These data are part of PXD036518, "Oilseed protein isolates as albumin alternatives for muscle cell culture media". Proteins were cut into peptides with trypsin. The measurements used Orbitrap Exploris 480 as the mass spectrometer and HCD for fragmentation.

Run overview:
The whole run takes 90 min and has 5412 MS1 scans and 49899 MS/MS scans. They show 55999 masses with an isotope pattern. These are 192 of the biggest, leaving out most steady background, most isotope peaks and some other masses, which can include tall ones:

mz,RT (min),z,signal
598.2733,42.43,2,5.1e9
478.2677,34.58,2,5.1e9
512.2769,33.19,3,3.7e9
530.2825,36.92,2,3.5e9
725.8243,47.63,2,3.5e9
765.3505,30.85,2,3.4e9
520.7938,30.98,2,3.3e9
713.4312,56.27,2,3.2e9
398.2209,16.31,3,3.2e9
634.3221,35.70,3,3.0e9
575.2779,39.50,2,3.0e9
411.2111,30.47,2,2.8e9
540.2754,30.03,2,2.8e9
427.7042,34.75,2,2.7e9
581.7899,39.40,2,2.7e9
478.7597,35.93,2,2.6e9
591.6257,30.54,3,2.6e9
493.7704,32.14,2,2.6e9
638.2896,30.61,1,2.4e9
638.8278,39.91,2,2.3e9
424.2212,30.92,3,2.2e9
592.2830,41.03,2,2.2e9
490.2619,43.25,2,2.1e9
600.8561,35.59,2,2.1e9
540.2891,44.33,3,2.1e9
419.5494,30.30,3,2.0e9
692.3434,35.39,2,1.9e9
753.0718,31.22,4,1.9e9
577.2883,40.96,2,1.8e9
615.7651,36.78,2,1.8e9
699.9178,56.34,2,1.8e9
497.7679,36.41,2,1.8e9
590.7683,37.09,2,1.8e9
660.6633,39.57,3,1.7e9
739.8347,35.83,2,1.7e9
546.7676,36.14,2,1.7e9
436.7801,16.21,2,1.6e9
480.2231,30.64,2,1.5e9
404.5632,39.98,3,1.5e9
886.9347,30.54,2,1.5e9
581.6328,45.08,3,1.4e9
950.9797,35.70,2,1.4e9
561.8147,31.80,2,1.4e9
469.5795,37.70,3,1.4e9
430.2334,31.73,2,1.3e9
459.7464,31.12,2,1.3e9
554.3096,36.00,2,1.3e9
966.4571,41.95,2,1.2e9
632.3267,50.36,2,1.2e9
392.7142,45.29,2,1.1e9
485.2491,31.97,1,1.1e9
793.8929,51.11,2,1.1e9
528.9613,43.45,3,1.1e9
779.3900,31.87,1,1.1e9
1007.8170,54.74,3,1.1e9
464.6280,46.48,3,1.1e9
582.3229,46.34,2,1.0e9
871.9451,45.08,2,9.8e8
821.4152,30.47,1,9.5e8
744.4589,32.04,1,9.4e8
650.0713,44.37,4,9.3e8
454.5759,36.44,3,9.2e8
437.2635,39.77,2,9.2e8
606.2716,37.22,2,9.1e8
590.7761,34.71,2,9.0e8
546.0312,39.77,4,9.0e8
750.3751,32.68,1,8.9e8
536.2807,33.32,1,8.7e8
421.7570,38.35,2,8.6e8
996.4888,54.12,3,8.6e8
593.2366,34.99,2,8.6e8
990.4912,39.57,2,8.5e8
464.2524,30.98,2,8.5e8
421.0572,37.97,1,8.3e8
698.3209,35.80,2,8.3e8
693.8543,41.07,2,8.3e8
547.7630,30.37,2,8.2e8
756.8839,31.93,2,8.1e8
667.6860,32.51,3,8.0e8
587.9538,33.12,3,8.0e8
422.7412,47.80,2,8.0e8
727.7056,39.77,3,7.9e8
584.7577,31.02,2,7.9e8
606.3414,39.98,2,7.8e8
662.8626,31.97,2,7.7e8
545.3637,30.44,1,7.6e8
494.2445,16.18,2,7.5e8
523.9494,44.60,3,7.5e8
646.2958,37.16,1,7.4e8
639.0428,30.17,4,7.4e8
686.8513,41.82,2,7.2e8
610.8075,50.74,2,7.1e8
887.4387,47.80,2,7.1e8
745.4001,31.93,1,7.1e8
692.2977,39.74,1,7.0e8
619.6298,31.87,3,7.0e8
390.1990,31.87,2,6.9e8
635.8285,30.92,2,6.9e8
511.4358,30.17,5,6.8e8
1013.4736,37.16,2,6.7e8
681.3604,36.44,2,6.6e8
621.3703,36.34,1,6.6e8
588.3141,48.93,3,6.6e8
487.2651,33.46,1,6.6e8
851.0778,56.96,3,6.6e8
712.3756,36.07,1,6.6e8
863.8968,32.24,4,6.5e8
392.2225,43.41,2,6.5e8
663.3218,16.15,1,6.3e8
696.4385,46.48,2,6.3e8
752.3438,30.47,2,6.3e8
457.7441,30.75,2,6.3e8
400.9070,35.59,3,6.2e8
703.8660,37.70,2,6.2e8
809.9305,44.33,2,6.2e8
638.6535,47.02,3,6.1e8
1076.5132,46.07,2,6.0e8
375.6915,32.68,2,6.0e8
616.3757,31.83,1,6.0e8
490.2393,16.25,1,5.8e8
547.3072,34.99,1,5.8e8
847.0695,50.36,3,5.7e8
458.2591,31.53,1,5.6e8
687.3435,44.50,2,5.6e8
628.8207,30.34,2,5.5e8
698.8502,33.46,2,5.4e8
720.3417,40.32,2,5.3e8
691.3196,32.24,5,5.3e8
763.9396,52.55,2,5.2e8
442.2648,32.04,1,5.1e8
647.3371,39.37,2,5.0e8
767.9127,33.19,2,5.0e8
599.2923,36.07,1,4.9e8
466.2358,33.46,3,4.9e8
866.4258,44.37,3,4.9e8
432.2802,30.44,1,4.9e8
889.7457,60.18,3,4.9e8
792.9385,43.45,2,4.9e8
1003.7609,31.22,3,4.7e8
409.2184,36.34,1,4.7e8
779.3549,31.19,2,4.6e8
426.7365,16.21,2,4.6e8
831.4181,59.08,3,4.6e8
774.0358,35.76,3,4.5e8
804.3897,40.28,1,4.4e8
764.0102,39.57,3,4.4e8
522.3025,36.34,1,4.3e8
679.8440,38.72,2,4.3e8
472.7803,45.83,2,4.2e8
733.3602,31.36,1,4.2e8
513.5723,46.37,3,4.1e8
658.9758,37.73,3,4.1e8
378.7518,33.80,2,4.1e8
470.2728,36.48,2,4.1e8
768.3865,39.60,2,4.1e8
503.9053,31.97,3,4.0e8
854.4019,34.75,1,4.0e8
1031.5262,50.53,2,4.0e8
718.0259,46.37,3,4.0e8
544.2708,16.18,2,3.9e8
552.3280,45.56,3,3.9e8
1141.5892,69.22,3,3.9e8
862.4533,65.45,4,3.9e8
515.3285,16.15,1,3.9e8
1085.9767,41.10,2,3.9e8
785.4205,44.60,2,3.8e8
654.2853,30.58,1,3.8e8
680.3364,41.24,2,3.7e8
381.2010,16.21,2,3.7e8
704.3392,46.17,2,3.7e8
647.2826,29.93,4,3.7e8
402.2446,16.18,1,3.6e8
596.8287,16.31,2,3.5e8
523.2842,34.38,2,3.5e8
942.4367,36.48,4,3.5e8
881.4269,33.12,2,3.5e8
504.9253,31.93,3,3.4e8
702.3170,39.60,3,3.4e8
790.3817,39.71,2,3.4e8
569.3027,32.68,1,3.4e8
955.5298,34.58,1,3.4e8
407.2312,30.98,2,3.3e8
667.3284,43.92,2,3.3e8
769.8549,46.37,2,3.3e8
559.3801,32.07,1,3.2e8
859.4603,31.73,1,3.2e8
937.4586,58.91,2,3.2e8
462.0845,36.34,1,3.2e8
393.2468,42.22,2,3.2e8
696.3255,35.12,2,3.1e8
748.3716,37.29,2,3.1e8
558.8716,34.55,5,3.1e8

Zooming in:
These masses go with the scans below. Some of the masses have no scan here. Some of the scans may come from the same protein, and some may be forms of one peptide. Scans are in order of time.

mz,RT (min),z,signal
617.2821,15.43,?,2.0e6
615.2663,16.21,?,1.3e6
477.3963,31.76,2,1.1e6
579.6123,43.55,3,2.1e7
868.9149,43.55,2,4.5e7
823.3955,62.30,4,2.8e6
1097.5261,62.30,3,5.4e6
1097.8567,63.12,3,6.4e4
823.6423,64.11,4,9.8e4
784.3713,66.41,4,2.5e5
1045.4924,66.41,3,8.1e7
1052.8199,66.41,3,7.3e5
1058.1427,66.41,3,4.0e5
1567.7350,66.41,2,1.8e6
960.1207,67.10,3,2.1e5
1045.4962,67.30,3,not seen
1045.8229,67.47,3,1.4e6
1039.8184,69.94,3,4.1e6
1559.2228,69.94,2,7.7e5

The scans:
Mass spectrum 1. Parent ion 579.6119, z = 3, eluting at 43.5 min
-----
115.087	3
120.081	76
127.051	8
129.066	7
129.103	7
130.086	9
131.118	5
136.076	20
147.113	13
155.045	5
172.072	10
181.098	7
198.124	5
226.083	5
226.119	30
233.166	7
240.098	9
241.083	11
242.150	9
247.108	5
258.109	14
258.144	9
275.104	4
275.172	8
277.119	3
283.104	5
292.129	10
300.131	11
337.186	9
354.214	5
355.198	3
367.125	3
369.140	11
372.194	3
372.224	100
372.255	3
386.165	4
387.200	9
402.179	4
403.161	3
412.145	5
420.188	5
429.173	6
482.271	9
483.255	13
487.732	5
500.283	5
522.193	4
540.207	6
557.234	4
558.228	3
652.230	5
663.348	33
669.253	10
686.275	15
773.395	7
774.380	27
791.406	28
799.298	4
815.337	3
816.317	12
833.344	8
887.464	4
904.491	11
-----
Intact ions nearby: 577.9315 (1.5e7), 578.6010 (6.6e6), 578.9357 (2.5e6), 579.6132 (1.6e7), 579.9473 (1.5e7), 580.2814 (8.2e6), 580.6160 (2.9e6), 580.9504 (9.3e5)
Candidates: {"GNQEQEFLQYQPQK": 0.99}
Labelled peaks: 147.113 = y1; 275.172 = y2; 372.224 = y3; 500.283 = y4; 663.348 = y5; 791.406 = y6; 904.491 = y7; 172.072 = b2; 300.131 = b3; 429.173 = b4; 557.234 = b5; 686.275 = b6; 833.344 = b7; 129.103 = y1-H2O; 130.086 = y1-NH3; 258.144 = y2-NH3; 354.214 = y3-H2O; 355.198 = y3-NH3; 482.271 = y4-H2O; 483.255 = y4-NH3; 774.380 = y6-NH3; 887.464 = y7-NH3; 155.045 = b2-NH3; 283.104 = b3-NH3; 412.145 = b4-NH3; 540.207 = b5-NH3; 669.253 = b6-NH3; 815.337 = b7-H2O; 816.317 = b7-NH3; 198.124 = QP-CO internal; 226.119 = QP internal; 240.098 = QE-H2O internal; 242.150 = LQ internal; 258.109 = QE internal; 277.119 = EF internal; 292.129 = QY internal; 386.165 = QEQ internal; 420.188 = QYQ internal; 120.081 = imm(F); 136.076 = imm(Y)

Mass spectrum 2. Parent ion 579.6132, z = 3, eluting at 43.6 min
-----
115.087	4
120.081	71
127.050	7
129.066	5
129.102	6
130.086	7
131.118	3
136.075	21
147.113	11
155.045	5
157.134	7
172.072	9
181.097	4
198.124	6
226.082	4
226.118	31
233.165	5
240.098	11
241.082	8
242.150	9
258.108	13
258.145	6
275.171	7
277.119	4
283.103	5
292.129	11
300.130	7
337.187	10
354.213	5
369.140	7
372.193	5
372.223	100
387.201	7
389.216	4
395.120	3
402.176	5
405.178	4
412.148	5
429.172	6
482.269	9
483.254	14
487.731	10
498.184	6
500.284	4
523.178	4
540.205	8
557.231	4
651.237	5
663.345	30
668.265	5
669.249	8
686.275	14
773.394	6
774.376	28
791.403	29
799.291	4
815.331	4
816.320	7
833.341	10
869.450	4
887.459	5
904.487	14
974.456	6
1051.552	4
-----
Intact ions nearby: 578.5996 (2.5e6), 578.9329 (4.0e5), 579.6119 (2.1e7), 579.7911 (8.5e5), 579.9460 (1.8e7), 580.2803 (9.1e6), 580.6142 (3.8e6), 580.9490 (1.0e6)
Same precursor as scan 1 and at about the same time. Recurring here: that scan's b7, y1, y2, y3, y4, y5, y6 and y7.
Candidates: {"GNQEQEFLQYQPQK": 0.99}
Labelled peaks: 147.113 = y1; 275.171 = y2; 372.223 = y3; 500.284 = y4; 663.345 = y5; 791.403 = y6; 904.487 = y7; 1051.552 = y8; 172.072 = b2; 300.130 = b3; 429.172 = b4; 557.231 = b5; 686.275 = b6; 833.341 = b7; 129.102 = y1-H2O; 130.086 = y1-NH3; 258.145 = y2-NH3; 354.213 = y3-H2O; 482.269 = y4-H2O; 483.254 = y4-NH3; 774.376 = y6-NH3; 887.459 = y7-NH3; 155.045 = b2-NH3; 283.103 = b3-NH3; 412.148 = b4-NH3; 540.205 = b5-NH3; 668.265 = b6-H2O; 669.249 = b6-NH3; 815.331 = b7-H2O; 816.320 = b7-NH3; 198.124 = QP-CO internal; 226.118 = QP internal; 240.098 = QE-H2O internal; 242.150 = LQ internal; 258.108 = QE internal; 277.119 = EF internal; 292.129 = QY internal; 389.216 = FLQ internal; 405.178 = QEF internal; 120.081 = imm(F); 136.075 = imm(Y)

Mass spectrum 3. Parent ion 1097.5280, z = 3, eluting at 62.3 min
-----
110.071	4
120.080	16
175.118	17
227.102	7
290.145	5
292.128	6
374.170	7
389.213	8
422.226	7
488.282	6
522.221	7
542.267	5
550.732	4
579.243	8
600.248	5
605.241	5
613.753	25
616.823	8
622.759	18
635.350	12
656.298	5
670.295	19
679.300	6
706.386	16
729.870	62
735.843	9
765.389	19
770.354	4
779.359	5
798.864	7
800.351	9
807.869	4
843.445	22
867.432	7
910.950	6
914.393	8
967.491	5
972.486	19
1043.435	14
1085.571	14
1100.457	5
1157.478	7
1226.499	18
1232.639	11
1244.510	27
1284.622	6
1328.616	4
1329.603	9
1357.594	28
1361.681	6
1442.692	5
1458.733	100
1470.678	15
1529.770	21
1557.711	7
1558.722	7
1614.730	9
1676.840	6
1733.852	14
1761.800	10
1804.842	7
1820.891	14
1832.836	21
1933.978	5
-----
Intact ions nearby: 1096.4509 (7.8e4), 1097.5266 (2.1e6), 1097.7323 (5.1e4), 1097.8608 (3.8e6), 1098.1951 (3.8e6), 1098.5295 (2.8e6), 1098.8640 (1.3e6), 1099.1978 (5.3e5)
Candidates: {"RQQEEENEGGSILSGFAPEFLEHAFVVDR": 0.99}
Labelled peaks: 175.118 = y1; 290.145 = y2; 389.213 = y3; 488.282 = y4; 635.350 = y5; 706.386 = y6; 843.445 = y7; 422.226 = y7²⁺; 972.486 = y8; 1085.571 = y9; 1232.639 = y10; 616.823 = y10²⁺; 1361.681 = y11; 1458.733 = y12; 729.870 = y12²⁺; 1529.770 = y13; 765.389 = y13²⁺; 1676.840 = y14; 1733.852 = y15; 867.432 = y15²⁺; 1820.891 = y16; 910.950 = y16²⁺; 1933.978 = y17; 967.491 = y17²⁺; 542.267 = b4; 800.351 = b6; 914.393 = b7; 1043.435 = b8; 522.221 = b8²⁺; 1100.457 = b9; 550.732 = b9²⁺; 1157.478 = b10; 579.243 = b10²⁺; 1244.510 = b11; 622.759 = b11²⁺; 1357.594 = b12; 679.300 = b12²⁺; 1470.678 = b13; 735.843 = b13²⁺; 1557.711 = b14; 779.359 = b14²⁺; 1614.730 = b15; 807.869 = b15²⁺; 1761.800 = b16; 1832.836 = b17; 1328.616 = b24²⁺; 1558.722 = b28²⁺; 1226.499 = b11-H2O; 613.753 = b11-H2O²⁺; 670.295 = b12-H2O²⁺; 770.354 = b14-H2O²⁺; 798.864 = b15-H2O²⁺; 1329.603 = a12; 1442.692 = a13; 1804.842 = a17; 227.102 = PE internal; 292.128 = SGF internal; 374.170 = PEF internal; 110.071 = imm(H); 120.080 = imm(F)

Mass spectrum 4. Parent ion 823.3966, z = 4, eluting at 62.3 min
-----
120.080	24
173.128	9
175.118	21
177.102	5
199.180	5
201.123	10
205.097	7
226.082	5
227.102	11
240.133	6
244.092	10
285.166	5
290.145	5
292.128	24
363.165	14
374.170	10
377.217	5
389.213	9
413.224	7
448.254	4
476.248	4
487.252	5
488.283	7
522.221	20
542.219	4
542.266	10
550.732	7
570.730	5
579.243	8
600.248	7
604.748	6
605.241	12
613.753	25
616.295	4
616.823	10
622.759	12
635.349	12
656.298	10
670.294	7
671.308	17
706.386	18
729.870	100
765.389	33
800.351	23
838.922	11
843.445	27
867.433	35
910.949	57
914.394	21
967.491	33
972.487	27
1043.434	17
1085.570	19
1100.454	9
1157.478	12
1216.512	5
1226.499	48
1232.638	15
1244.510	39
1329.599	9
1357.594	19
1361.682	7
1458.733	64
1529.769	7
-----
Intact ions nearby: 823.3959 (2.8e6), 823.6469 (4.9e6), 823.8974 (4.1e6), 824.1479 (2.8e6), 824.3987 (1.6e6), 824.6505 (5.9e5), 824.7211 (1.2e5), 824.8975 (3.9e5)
The same neutral mass as scan 3, in a different charge state and at about the same time. The peaks in common include that scan's y11, y12, y12²⁺, y13, y13²⁺, y15²⁺, y16²⁺ and y17²⁺.
Candidates: {"RQQEEENEGGSILSGFAPEFLEHAFVVDR": 0.99}
Labelled peaks: 175.118 = y1; 290.145 = y2; 389.213 = y3; 488.283 = y4; 635.349 = y5; 706.386 = y6; 843.445 = y7; 972.487 = y8; 1085.570 = y9; 1232.638 = y10; 616.823 = y10²⁺; 1361.682 = y11; 1458.733 = y12; 729.870 = y12²⁺; 1529.769 = y13; 765.389 = y13²⁺; 838.922 = y14²⁺; 867.433 = y15²⁺; 910.949 = y16²⁺; 967.491 = y17²⁺; 285.166 = b2; 413.224 = b3; 542.266 = b4; 671.308 = b5; 800.351 = b6; 914.394 = b7; 1043.434 = b8; 522.221 = b8²⁺; 1100.454 = b9; 550.732 = b9²⁺; 1157.478 = b10; 579.243 = b10²⁺; 1244.510 = b11; 622.759 = b11²⁺; 1357.594 = b12; 542.219 = b9-NH3²⁺; 570.730 = b10-NH3²⁺; 1226.499 = b11-H2O; 613.753 = b11-H2O²⁺; 670.294 = b12-H2O²⁺; 1216.512 = a11; 1329.599 = a12; 173.128 = SI-CO internal; 177.102 = GF-CO internal; 201.123 = SI internal; 205.097 = GF internal; 226.082 = EN-H2O internal; 227.102 = PE internal; 244.092 = EN internal; 292.128 = SGF internal; 363.165 = SGFA internal; 374.170 = PEF internal; 487.252 = PEFL internal; 616.295 = PEFLE internal; 120.080 = imm(F)

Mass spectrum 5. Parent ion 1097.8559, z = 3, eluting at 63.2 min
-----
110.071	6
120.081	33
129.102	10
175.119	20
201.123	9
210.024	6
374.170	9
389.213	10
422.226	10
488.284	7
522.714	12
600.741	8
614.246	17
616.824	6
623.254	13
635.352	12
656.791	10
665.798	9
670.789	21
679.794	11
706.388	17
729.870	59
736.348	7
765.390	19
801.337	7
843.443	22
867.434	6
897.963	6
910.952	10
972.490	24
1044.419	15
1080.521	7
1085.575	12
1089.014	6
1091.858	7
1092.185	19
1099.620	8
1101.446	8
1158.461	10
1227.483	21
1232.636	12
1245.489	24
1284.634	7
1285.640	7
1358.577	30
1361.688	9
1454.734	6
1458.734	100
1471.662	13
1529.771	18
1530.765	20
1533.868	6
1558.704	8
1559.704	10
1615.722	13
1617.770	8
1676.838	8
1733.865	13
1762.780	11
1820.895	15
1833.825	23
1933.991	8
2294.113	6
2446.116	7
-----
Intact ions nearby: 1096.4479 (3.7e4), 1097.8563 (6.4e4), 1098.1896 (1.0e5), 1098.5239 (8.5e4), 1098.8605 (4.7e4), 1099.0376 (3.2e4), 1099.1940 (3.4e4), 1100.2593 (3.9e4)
Candidates: {"RQ[Deamidated]QEEENEGGSILSGFAPEFLEHAFVVDR": 0.50, "RQQ[Deamidated]EEENEGGSILSGFAPEFLEHAFVVDR": 0.45}
Positional isomers that this scan does not fully resolve.
Labelled peaks for the leading candidate: 175.119 = y1; 389.213 = y3; 488.284 = y4; 635.352 = y5; 706.388 = y6; 843.443 = y7; 422.226 = y7²⁺; 972.490 = y8; 1085.575 = y9; 1232.636 = y10; 616.824 = y10²⁺; 1361.688 = y11; 1458.734 = y12; 729.870 = y12²⁺; 1529.771 = y13; 765.390 = y13²⁺; 1676.838 = y14; 1733.865 = y15; 867.434 = y15²⁺; 1820.895 = y16; 910.952 = y16²⁺; 1933.991 = y17; 801.337 = b6; 1044.419 = b8; 522.714 = b8²⁺; 1101.446 = b9; 1158.461 = b10; 1245.489 = b11; 623.254 = b11²⁺; 1358.577 = b12; 679.794 = b12²⁺; 1471.662 = b13; 1558.704 = b14; 1615.722 = b15; 1762.780 = b16; 1833.825 = b17; 1559.704 = y28-NH3²⁺; 1227.483 = b11-H2O; 614.246 = b11-H2O²⁺; 670.789 = b12-H2O²⁺; 1091.858 = precursor-H2O³⁺; 1092.185 = precursor-NH3³⁺; 201.123 = SI internal; 374.170 = PEF internal; 110.071 = imm(H); 120.081 = imm(F); 1530.765 = y13 iso1

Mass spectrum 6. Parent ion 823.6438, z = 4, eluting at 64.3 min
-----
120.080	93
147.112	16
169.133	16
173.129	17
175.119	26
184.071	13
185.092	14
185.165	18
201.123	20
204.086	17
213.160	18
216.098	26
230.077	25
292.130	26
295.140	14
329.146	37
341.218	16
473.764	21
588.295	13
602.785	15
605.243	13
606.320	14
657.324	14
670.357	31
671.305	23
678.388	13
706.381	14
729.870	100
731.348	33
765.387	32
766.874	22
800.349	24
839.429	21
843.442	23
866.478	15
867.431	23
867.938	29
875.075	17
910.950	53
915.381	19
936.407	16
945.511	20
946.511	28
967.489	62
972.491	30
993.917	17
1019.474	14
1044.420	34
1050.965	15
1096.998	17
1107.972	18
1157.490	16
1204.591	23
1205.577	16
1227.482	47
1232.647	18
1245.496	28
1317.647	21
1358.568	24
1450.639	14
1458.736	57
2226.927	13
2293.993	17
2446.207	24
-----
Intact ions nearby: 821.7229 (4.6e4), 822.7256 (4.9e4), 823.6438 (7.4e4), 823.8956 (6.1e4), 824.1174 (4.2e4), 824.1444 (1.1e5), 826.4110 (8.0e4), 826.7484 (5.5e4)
Compared with scan 3, this peptide measures about 0.98 Da heavier. Shared peaks include scan 3's y8, y10, y12, y12²⁺, y13²⁺, y15²⁺, y16²⁺ and y17²⁺. Moved by the same mass: that scan's b7 to 915.381, b8 to 1044.420, b11 to 1245.496, b12 to 1358.568.
Candidates: {"RQQEEEN[Deamidated]EGGSILSGFAPEFLEHAFVVDR": 0.99}
Labelled peaks: 175.119 = y1; 706.381 = y6; 843.442 = y7; 972.491 = y8; 1232.647 = y10; 1458.736 = y12; 729.870 = y12²⁺; 765.387 = y13²⁺; 867.431 = y15²⁺; 910.950 = y16²⁺; 967.489 = y17²⁺; 671.305 = b5; 800.349 = b6; 915.381 = b7; 1044.420 = b8; 1245.496 = b11; 1358.568 = b12; 1227.482 = b11-H2O; 173.129 = SI-CO internal; 201.123 = SI internal; 292.130 = SGF internal; 120.080 = imm(F); 867.938 = y15²⁺ iso1

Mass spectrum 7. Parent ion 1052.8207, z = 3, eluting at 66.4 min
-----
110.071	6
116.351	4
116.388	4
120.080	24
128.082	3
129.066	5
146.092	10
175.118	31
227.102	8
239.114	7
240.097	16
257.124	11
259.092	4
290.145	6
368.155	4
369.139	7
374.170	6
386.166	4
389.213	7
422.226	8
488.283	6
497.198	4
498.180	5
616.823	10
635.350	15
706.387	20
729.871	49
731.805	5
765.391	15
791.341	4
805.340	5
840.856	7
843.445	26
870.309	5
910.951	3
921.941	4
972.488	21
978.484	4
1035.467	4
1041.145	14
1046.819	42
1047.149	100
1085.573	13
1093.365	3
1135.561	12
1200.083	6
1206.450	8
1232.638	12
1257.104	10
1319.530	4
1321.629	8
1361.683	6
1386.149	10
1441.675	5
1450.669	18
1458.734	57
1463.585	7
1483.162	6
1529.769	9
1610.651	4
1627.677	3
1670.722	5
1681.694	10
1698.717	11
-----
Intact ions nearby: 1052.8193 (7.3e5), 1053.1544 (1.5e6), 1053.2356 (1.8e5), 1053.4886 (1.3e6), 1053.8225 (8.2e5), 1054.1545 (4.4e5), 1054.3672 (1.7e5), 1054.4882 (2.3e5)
Candidates: none found

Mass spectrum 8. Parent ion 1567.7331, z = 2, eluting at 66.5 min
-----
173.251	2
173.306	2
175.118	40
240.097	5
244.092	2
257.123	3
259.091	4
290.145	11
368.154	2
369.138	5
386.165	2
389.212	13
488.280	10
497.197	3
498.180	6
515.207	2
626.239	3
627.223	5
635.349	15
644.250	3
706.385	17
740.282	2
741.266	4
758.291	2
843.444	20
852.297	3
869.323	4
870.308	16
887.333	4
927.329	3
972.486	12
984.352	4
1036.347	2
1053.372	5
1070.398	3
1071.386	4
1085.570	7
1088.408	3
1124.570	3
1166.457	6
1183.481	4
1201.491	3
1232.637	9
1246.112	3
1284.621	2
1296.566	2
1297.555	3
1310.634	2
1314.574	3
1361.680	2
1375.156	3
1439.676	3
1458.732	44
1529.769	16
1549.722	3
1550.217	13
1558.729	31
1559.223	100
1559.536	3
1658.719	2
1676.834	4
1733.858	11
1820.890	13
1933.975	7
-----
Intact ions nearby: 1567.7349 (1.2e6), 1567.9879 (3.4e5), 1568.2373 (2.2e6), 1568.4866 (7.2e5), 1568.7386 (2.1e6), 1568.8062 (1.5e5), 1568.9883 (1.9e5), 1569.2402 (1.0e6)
Compared with scan 4, the neutral mass is about 156.11 Da lighter. The peaks in common include scan 4's y6, y7, y8, y9, y10, y11, y12 and y13. Shifted by that mass: scan 4's b3 to 257.123 (b2 here), b4 to 386.165 (b3 here), b5 to 515.207 (b4 here), b6 to 644.250 (b5 here), b7 to 758.291 (b6 here).
Candidates: {"QQEEENEGGSILSGFAPEFLEHAFVVDR": 0.99}
Labelled peaks: 175.118 = y1; 290.145 = y2; 389.212 = y3; 488.280 = y4; 635.349 = y5; 706.385 = y6; 843.444 = y7; 972.486 = y8; 1085.570 = y9; 1232.637 = y10; 1361.680 = y11; 1458.732 = y12; 1529.769 = y13; 1676.834 = y14; 1733.858 = y15; 1820.890 = y16; 1933.975 = y17; 1124.570 = y21²⁺; 1246.112 = y23²⁺; 1310.634 = y24²⁺; 1375.156 = y25²⁺; 1439.676 = y26²⁺; 257.123 = b2; 386.165 = b3; 515.207 = b4; 644.250 = b5; 758.291 = b6; 887.333 = b7; 1088.408 = b10; 1201.491 = b11; 1314.574 = b12; 240.097 = b2-NH3; 368.154 = b3-H2O; 369.138 = b3-NH3; 497.197 = b4-H2O; 498.180 = b4-NH3; 626.239 = b5-H2O; 627.223 = b5-NH3; 740.282 = b6-H2O; 741.266 = b6-NH3; 869.323 = b7-H2O; 870.308 = b7-NH3; 927.329 = b8-NH3; 984.352 = b9-NH3; 1070.398 = b10-H2O; 1071.386 = b10-NH3; 1183.481 = b11-H2O; 1296.566 = b12-H2O; 1297.555 = b12-NH3; 1658.719 = b16-H2O; 1558.729 = precursor-H2O²⁺; 1559.223 = precursor-NH3²⁺; 244.092 = EN internal; 259.091 = EE internal

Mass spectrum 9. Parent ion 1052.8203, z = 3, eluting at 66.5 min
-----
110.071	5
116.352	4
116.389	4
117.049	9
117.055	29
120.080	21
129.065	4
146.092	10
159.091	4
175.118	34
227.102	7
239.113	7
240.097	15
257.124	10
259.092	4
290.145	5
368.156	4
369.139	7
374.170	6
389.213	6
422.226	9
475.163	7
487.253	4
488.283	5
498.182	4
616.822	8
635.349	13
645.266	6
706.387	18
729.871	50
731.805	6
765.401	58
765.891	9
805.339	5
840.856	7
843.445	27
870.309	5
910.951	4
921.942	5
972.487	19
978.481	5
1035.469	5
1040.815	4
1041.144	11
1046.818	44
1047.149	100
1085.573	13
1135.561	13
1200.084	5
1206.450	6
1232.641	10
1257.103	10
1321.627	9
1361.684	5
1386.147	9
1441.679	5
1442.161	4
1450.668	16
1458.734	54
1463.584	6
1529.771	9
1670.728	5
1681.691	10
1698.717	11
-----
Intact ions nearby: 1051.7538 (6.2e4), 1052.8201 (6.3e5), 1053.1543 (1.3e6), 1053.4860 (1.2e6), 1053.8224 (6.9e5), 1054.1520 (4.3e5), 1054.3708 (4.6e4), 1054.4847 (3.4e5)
Candidates: no confident match

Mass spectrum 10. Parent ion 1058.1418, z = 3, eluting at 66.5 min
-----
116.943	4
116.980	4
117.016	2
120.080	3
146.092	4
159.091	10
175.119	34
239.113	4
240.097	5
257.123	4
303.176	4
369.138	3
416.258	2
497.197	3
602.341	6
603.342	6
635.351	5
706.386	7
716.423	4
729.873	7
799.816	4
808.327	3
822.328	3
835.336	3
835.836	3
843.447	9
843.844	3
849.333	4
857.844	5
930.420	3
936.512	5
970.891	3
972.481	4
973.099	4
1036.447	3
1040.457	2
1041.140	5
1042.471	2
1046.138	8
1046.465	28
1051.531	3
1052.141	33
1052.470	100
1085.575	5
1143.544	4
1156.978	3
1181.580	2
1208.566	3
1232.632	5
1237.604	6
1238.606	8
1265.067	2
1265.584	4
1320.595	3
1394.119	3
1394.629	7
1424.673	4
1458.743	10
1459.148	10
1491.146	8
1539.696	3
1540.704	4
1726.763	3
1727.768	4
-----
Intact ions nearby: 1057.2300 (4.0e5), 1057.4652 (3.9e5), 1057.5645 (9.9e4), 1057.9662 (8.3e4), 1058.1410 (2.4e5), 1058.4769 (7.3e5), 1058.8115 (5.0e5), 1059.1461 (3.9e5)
Candidates: {"QQEEENEGGSILSGFAPEFLEHAFVVDR and a calcium ion in place of two protons (+37.947 Da), position not fixed by the fragments": 0.40, "none of these": 0.60}
Labelled peaks: 175.119 = y1; 635.351 = y5; 706.386 = y6; 843.447 = y7; 972.481 = y8; 1085.575 = y9; 1232.632 = y10; 1458.743 = y12; 729.873 = y12²⁺; 1265.067 = y23²⁺; 1394.119 = y25²⁺; 257.123 = b2; 1320.595 = y24-H2O²⁺; 239.113 = b2-H2O; 240.097 = b2-NH3; 369.138 = b3-NH3; 497.197 = b4-H2O; 1491.146 = b27-NH3²⁺; 1052.141 = precursor-H2O³⁺; 1052.470 = precursor-NH3³⁺; 120.080 = imm(F); 1394.629 = y25²⁺ iso1

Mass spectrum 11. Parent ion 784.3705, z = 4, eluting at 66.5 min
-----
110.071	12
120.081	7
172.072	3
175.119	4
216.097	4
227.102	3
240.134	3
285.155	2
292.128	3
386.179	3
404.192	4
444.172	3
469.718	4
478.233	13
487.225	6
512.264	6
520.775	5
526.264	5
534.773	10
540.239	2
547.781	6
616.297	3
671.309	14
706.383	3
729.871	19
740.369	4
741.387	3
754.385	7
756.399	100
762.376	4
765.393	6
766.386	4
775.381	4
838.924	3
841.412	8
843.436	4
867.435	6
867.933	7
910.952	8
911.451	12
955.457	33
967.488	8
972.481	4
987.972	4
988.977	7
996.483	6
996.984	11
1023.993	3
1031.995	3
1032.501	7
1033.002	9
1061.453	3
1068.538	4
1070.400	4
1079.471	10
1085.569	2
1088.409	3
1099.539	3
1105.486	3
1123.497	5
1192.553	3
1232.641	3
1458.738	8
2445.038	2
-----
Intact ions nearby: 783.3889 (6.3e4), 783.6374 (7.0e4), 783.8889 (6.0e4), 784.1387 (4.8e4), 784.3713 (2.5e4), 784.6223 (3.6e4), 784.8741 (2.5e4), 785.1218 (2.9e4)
Same neutral mass as scan 8, at another charge and at about the same time. Shared peaks include scan 8's b10, y1, y6, y7, y8, y9, y10 and y12.
Candidates: {"QQEEENEGGSILSGFAPEFLEHAFVVDR": 0.90}
Labelled peaks: 175.119 = y1; 706.383 = y6; 843.436 = y7; 972.481 = y8; 1085.569 = y9; 1232.641 = y10; 1458.738 = y12; 729.871 = y12²⁺; 765.393 = y13²⁺; 838.924 = y14²⁺; 867.435 = y15²⁺; 910.952 = y16²⁺; 967.488 = y17²⁺; 1088.409 = b10; 955.457 = y8-NH3; 478.233 = y8-NH3²⁺; 1068.538 = y9-NH3; 534.773 = y9-NH3²⁺; 1070.400 = b10-H2O; 227.102 = PE internal; 292.128 = SGF internal; 616.297 = PEFLE internal; 110.071 = imm(H); 120.081 = imm(F); 867.933 = y15²⁺ iso1; 911.451 = y16²⁺ iso1

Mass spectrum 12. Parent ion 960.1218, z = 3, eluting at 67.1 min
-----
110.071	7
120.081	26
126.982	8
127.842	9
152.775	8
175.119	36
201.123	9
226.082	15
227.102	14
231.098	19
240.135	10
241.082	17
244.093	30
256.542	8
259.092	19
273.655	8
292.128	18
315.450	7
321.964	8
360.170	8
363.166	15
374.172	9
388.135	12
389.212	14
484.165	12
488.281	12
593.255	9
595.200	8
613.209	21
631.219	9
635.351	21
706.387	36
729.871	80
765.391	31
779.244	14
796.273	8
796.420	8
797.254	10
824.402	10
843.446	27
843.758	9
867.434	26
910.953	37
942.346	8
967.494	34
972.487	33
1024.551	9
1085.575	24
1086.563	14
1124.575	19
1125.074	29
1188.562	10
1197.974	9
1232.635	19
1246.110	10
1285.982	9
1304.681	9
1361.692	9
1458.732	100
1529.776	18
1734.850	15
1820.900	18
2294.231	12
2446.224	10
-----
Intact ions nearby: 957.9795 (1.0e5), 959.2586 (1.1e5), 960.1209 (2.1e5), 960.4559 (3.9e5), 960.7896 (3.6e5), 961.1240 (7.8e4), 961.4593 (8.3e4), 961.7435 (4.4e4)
Compared with scan 8, the neutral mass is about 256.11 Da lighter. Recurring here: scan 8's y9, y10, y11, y12, y13, y16, y21²⁺ and y23²⁺. Shifted by that mass: that scan's b4 to 259.092 (b2 here), b5 to 388.135 (b3 here), b7 to 631.219 (b5 here).
Candidates: {"EEENEGGSILSGFAPEFLEHAFVVDR": 0.99}
Labelled peaks: 175.119 = y1; 389.212 = y3; 488.281 = y4; 635.351 = y5; 706.387 = y6; 843.446 = y7; 972.487 = y8; 1085.575 = y9; 1232.635 = y10; 1361.692 = y11; 1458.732 = y12; 729.871 = y12²⁺; 1529.776 = y13; 765.391 = y13²⁺; 867.434 = y15²⁺; 1820.900 = y16; 910.953 = y16²⁺; 967.494 = y17²⁺; 1124.575 = y21²⁺; 1246.110 = y23²⁺; 259.092 = b2; 388.135 = b3; 631.219 = b5; 241.082 = b2-H2O; 484.165 = b4-H2O; 613.209 = b5-H2O; 231.098 = a2; 201.123 = SI internal; 226.082 = EN-H2O internal; 227.102 = PE internal; 244.093 = EN internal; 292.128 = SGF internal; 363.166 = SGFA internal; 374.172 = PEF internal; 110.071 = imm(H); 120.081 = imm(F); 1125.074 = y21²⁺ iso1

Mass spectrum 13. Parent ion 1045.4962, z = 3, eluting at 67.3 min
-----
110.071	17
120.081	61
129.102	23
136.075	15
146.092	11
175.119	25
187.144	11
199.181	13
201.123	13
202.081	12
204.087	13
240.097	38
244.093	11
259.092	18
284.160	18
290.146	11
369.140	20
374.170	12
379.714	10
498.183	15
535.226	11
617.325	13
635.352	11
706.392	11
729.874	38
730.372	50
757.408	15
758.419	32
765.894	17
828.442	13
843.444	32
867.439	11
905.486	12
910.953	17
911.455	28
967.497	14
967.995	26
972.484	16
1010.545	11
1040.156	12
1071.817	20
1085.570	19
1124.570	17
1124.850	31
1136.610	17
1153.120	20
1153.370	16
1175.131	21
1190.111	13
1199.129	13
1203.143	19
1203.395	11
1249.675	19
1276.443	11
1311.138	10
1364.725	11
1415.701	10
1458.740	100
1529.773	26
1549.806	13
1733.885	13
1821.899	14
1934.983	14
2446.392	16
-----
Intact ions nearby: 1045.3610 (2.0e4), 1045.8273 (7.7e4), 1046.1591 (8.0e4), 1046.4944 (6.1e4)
Same neutral mass as scan 11, in a different charge state. The peaks in common include scan 11's y7, y8, y9, y12, y12²⁺, y15²⁺, y16²⁺ and y17²⁺.
Candidates: {"QQEEENEGGSILSGFAPEFLEHAFVVDR": 0.90}
Labelled peaks: 175.119 = y1; 290.146 = y2; 635.352 = y5; 706.392 = y6; 843.444 = y7; 972.484 = y8; 1085.570 = y9; 1458.740 = y12; 729.874 = y12²⁺; 1529.773 = y13; 1733.885 = y15; 867.439 = y15²⁺; 910.953 = y16²⁺; 967.497 = y17²⁺; 1124.570 = y21²⁺; 240.097 = b2-NH3; 369.140 = b3-NH3; 498.183 = b4-NH3; 201.123 = SI internal; 202.081 = GGS internal; 244.093 = EN internal; 259.092 = EE internal; 374.170 = PEF internal; 110.071 = imm(H); 120.081 = imm(F); 730.372 = y12²⁺ iso1; 911.455 = y16²⁺ iso1; 967.995 = y17²⁺ iso1

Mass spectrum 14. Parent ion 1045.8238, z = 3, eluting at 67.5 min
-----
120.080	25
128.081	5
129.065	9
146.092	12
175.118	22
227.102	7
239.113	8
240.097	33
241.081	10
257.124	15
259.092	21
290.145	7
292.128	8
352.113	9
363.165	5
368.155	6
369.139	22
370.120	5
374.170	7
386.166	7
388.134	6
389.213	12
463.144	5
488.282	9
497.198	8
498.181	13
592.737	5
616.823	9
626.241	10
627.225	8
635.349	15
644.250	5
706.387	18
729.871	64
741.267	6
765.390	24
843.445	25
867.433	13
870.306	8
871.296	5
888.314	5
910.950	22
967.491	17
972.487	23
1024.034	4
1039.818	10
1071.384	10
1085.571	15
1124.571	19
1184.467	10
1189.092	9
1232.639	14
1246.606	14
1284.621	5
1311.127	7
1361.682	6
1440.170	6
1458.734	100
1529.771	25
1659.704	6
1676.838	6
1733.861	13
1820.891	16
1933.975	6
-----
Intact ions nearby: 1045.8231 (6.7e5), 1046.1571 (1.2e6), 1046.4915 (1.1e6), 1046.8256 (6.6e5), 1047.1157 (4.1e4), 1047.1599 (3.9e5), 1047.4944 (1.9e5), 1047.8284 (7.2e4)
Relative to scan 13, the neutral mass is about 0.98 Da heavier. The peaks in common include scan 13's y12, y12²⁺, y13, y15, y15²⁺, y16²⁺, y17²⁺ and y21²⁺.
Candidates: {"QQEEEN[Deamidated]EGGSILSGFAPEFLEHAFVVDR": 0.98}
Labelled peaks: 175.118 = y1; 290.145 = y2; 389.213 = y3; 488.282 = y4; 635.349 = y5; 706.387 = y6; 843.445 = y7; 972.487 = y8; 1085.571 = y9; 1232.639 = y10; 616.823 = y10²⁺; 1361.682 = y11; 1458.734 = y12; 729.871 = y12²⁺; 1529.771 = y13; 765.390 = y13²⁺; 1676.838 = y14; 1733.861 = y15; 867.433 = y15²⁺; 1820.891 = y16; 910.950 = y16²⁺; 1933.975 = y17; 967.491 = y17²⁺; 1024.034 = y18²⁺; 1124.571 = y21²⁺; 1189.092 = y22²⁺; 1246.606 = y23²⁺; 1311.127 = y24²⁺; 1440.170 = y26²⁺; 257.124 = b2; 386.166 = b3; 644.250 = b5; 888.314 = b7; 239.113 = b2-H2O; 240.097 = b2-NH3; 368.155 = b3-H2O; 369.139 = b3-NH3; 497.198 = b4-H2O; 498.181 = b4-NH3; 626.241 = b5-H2O; 627.225 = b5-NH3; 741.267 = b6-H2O; 870.306 = b7-H2O; 871.296 = b7-NH3; 1071.384 = b10-H2O; 1184.467 = b11-H2O; 1659.704 = b16-H2O; 1039.818 = precursor-H2O³⁺; 227.102 = PE internal; 241.081 = EE-H2O internal; 259.092 = EE internal; 292.128 = SGF internal; 363.165 = SGFA internal; 374.170 = PEF internal; 388.134 = EEE internal; 120.080 = imm(F)

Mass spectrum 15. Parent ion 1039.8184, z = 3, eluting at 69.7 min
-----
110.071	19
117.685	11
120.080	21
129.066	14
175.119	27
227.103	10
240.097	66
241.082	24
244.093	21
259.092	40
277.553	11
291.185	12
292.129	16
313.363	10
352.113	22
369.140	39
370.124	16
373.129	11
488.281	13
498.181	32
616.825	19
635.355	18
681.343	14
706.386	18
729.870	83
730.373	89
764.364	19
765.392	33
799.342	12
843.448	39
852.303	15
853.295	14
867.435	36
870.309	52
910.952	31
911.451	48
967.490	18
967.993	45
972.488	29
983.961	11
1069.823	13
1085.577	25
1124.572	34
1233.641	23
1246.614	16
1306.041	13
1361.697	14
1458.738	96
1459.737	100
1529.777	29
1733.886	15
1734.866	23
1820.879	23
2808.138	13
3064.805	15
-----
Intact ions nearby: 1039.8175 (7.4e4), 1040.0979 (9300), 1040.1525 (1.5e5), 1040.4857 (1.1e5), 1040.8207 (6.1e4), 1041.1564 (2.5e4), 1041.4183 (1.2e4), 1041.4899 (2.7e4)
Relative to scan 8, the neutral mass is about 17.02 Da lighter. The peaks in common include scan 8's y7, y8, y9, y11, y12, y13, y16 and y21²⁺. Moved by the same mass: that scan's b2 to 240.097, b3 to 369.140, b4 to 498.181, b7 to 870.309.
Candidates: {"[Gln->pyro-Glu]-QQEEENEGGSILSGFAPEFLEHAFVVDR": 0.99}
Labelled peaks: 175.119 = y1; 488.281 = y4; 635.355 = y5; 706.386 = y6; 843.448 = y7; 972.488 = y8; 1085.577 = y9; 616.825 = y10²⁺; 1361.697 = y11; 681.343 = y11²⁺; 1458.738 = y12; 729.870 = y12²⁺; 1529.777 = y13; 765.392 = y13²⁺; 867.435 = y15²⁺; 1820.879 = y16; 910.952 = y16²⁺; 967.490 = y17²⁺; 1124.572 = y21²⁺; 240.097 = b2; 369.140 = b3; 498.181 = b4; 870.309 = b7; 352.113 = b3-NH3; 852.303 = b7-H2O; 227.103 = PE internal; 241.082 = EE-H2O internal; 244.093 = EN internal; 259.092 = EE internal; 292.129 = SGF internal; 110.071 = imm(H); 120.080 = imm(F); 730.373 = y12²⁺ iso1; 911.451 = y16²⁺ iso1; 1459.737 = y12 iso1

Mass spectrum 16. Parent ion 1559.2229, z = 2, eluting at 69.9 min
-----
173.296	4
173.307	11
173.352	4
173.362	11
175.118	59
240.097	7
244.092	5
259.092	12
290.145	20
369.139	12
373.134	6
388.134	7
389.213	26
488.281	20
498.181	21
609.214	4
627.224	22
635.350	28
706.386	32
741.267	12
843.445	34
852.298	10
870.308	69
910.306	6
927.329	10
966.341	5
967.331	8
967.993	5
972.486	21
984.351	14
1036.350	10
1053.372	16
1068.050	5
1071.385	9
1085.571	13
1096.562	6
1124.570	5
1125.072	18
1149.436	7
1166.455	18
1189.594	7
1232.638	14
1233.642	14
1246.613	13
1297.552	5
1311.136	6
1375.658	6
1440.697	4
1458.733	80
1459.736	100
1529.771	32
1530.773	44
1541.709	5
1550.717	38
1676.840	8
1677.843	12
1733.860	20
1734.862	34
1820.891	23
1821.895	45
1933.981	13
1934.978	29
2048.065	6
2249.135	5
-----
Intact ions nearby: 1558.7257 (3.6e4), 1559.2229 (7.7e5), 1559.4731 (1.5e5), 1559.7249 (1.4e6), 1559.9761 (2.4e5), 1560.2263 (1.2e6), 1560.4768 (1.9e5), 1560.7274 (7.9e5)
The same neutral mass as scan 15, at another charge and at about the same time. Shared peaks include that scan's y6, y7, y8, y9, y12, y13, y16 and y21²⁺.
Candidates: {"[Gln->pyro-Glu]-QQEEENEGGSILSGFAPEFLEHAFVVDR": 0.99}
Labelled peaks: 175.118 = y1; 290.145 = y2; 389.213 = y3; 488.281 = y4; 635.350 = y5; 706.386 = y6; 843.445 = y7; 972.486 = y8; 1085.571 = y9; 1232.638 = y10; 1458.733 = y12; 1529.771 = y13; 1676.840 = y14; 1733.860 = y15; 1820.891 = y16; 1933.981 = y17; 1124.570 = y21²⁺; 240.097 = b2; 369.139 = b3; 498.181 = b4; 627.224 = b5; 741.267 = b6; 870.308 = b7; 927.329 = b8; 984.351 = b9; 1071.385 = b10; 1297.552 = b12; 609.214 = b5-H2O; 852.298 = b7-H2O; 910.306 = b8-NH3; 966.341 = b9-H2O; 967.331 = b9-NH3; 1053.372 = b10-H2O; 1166.455 = b11-H2O; 1550.717 = precursor-NH3²⁺; 244.092 = EN internal; 259.092 = EE internal; 373.134 = EEN internal; 388.134 = EEE internal; 1233.642 = y10 iso1; 1459.736 = y12 iso1; 1530.773 = y13 iso1; 1677.843 = y14 iso1; 1734.862 = y15 iso1; 1821.895 = y16 iso1; 1934.978 = y17 iso1

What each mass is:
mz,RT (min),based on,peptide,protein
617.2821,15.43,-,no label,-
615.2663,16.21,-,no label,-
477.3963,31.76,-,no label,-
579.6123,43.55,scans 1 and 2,GNQEQEFLQYQPQK,GY3
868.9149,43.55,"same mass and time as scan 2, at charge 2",GNQEQEFLQYQPQK,GY3
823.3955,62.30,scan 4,RQQEEENEGGSILSGFAPEFLEHAFVVDR,GY3
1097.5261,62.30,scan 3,RQQEEENEGGSILSGFAPEFLEHAFVVDR,GY3
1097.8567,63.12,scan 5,RQ[Deamidated]QEEENEGGSILSGFAPEFLEHAFVVDR (site uncertain),GY3
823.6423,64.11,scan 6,RQQEEEN[Deamidated]EGGSILSGFAPEFLEHAFVVDR,GY3
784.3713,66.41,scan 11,QQEEENEGGSILSGFAPEFLEHAFVVDR,GY3
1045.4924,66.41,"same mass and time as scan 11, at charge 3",QQEEENEGGSILSGFAPEFLEHAFVVDR,GY3
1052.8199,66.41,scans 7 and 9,no label,-
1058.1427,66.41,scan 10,"QQEEENEGGSILSGFAPEFLEHAFVVDR and a calcium ion in place of two protons (+37.947 Da), position not fixed by the fragments (only a guess)","GY3, if the peptide is right"
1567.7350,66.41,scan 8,QQEEENEGGSILSGFAPEFLEHAFVVDR,GY3
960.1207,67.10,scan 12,EEENEGGSILSGFAPEFLEHAFVVDR,GY3
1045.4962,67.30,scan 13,QQEEENEGGSILSGFAPEFLEHAFVVDR,GY3
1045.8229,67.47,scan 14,QQEEEN[Deamidated]EGGSILSGFAPEFLEHAFVVDR,GY3
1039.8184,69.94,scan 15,[Gln->pyro-Glu]-QQEEENEGGSILSGFAPEFLEHAFVVDR,GY3
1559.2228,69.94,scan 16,[Gln->pyro-Glu]-QQEEENEGGSILSGFAPEFLEHAFVVDR,GY3

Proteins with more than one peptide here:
- Scans 1, 2, 3, 4, 5, 6, 8, 11, 12, 13, 14, 15 and 16: 4 peptides of Glycinin G3 (GY3, P11828). These scans cover residues 183-196 and 208-236 of its 481 residues. Scan 10 may belong here too.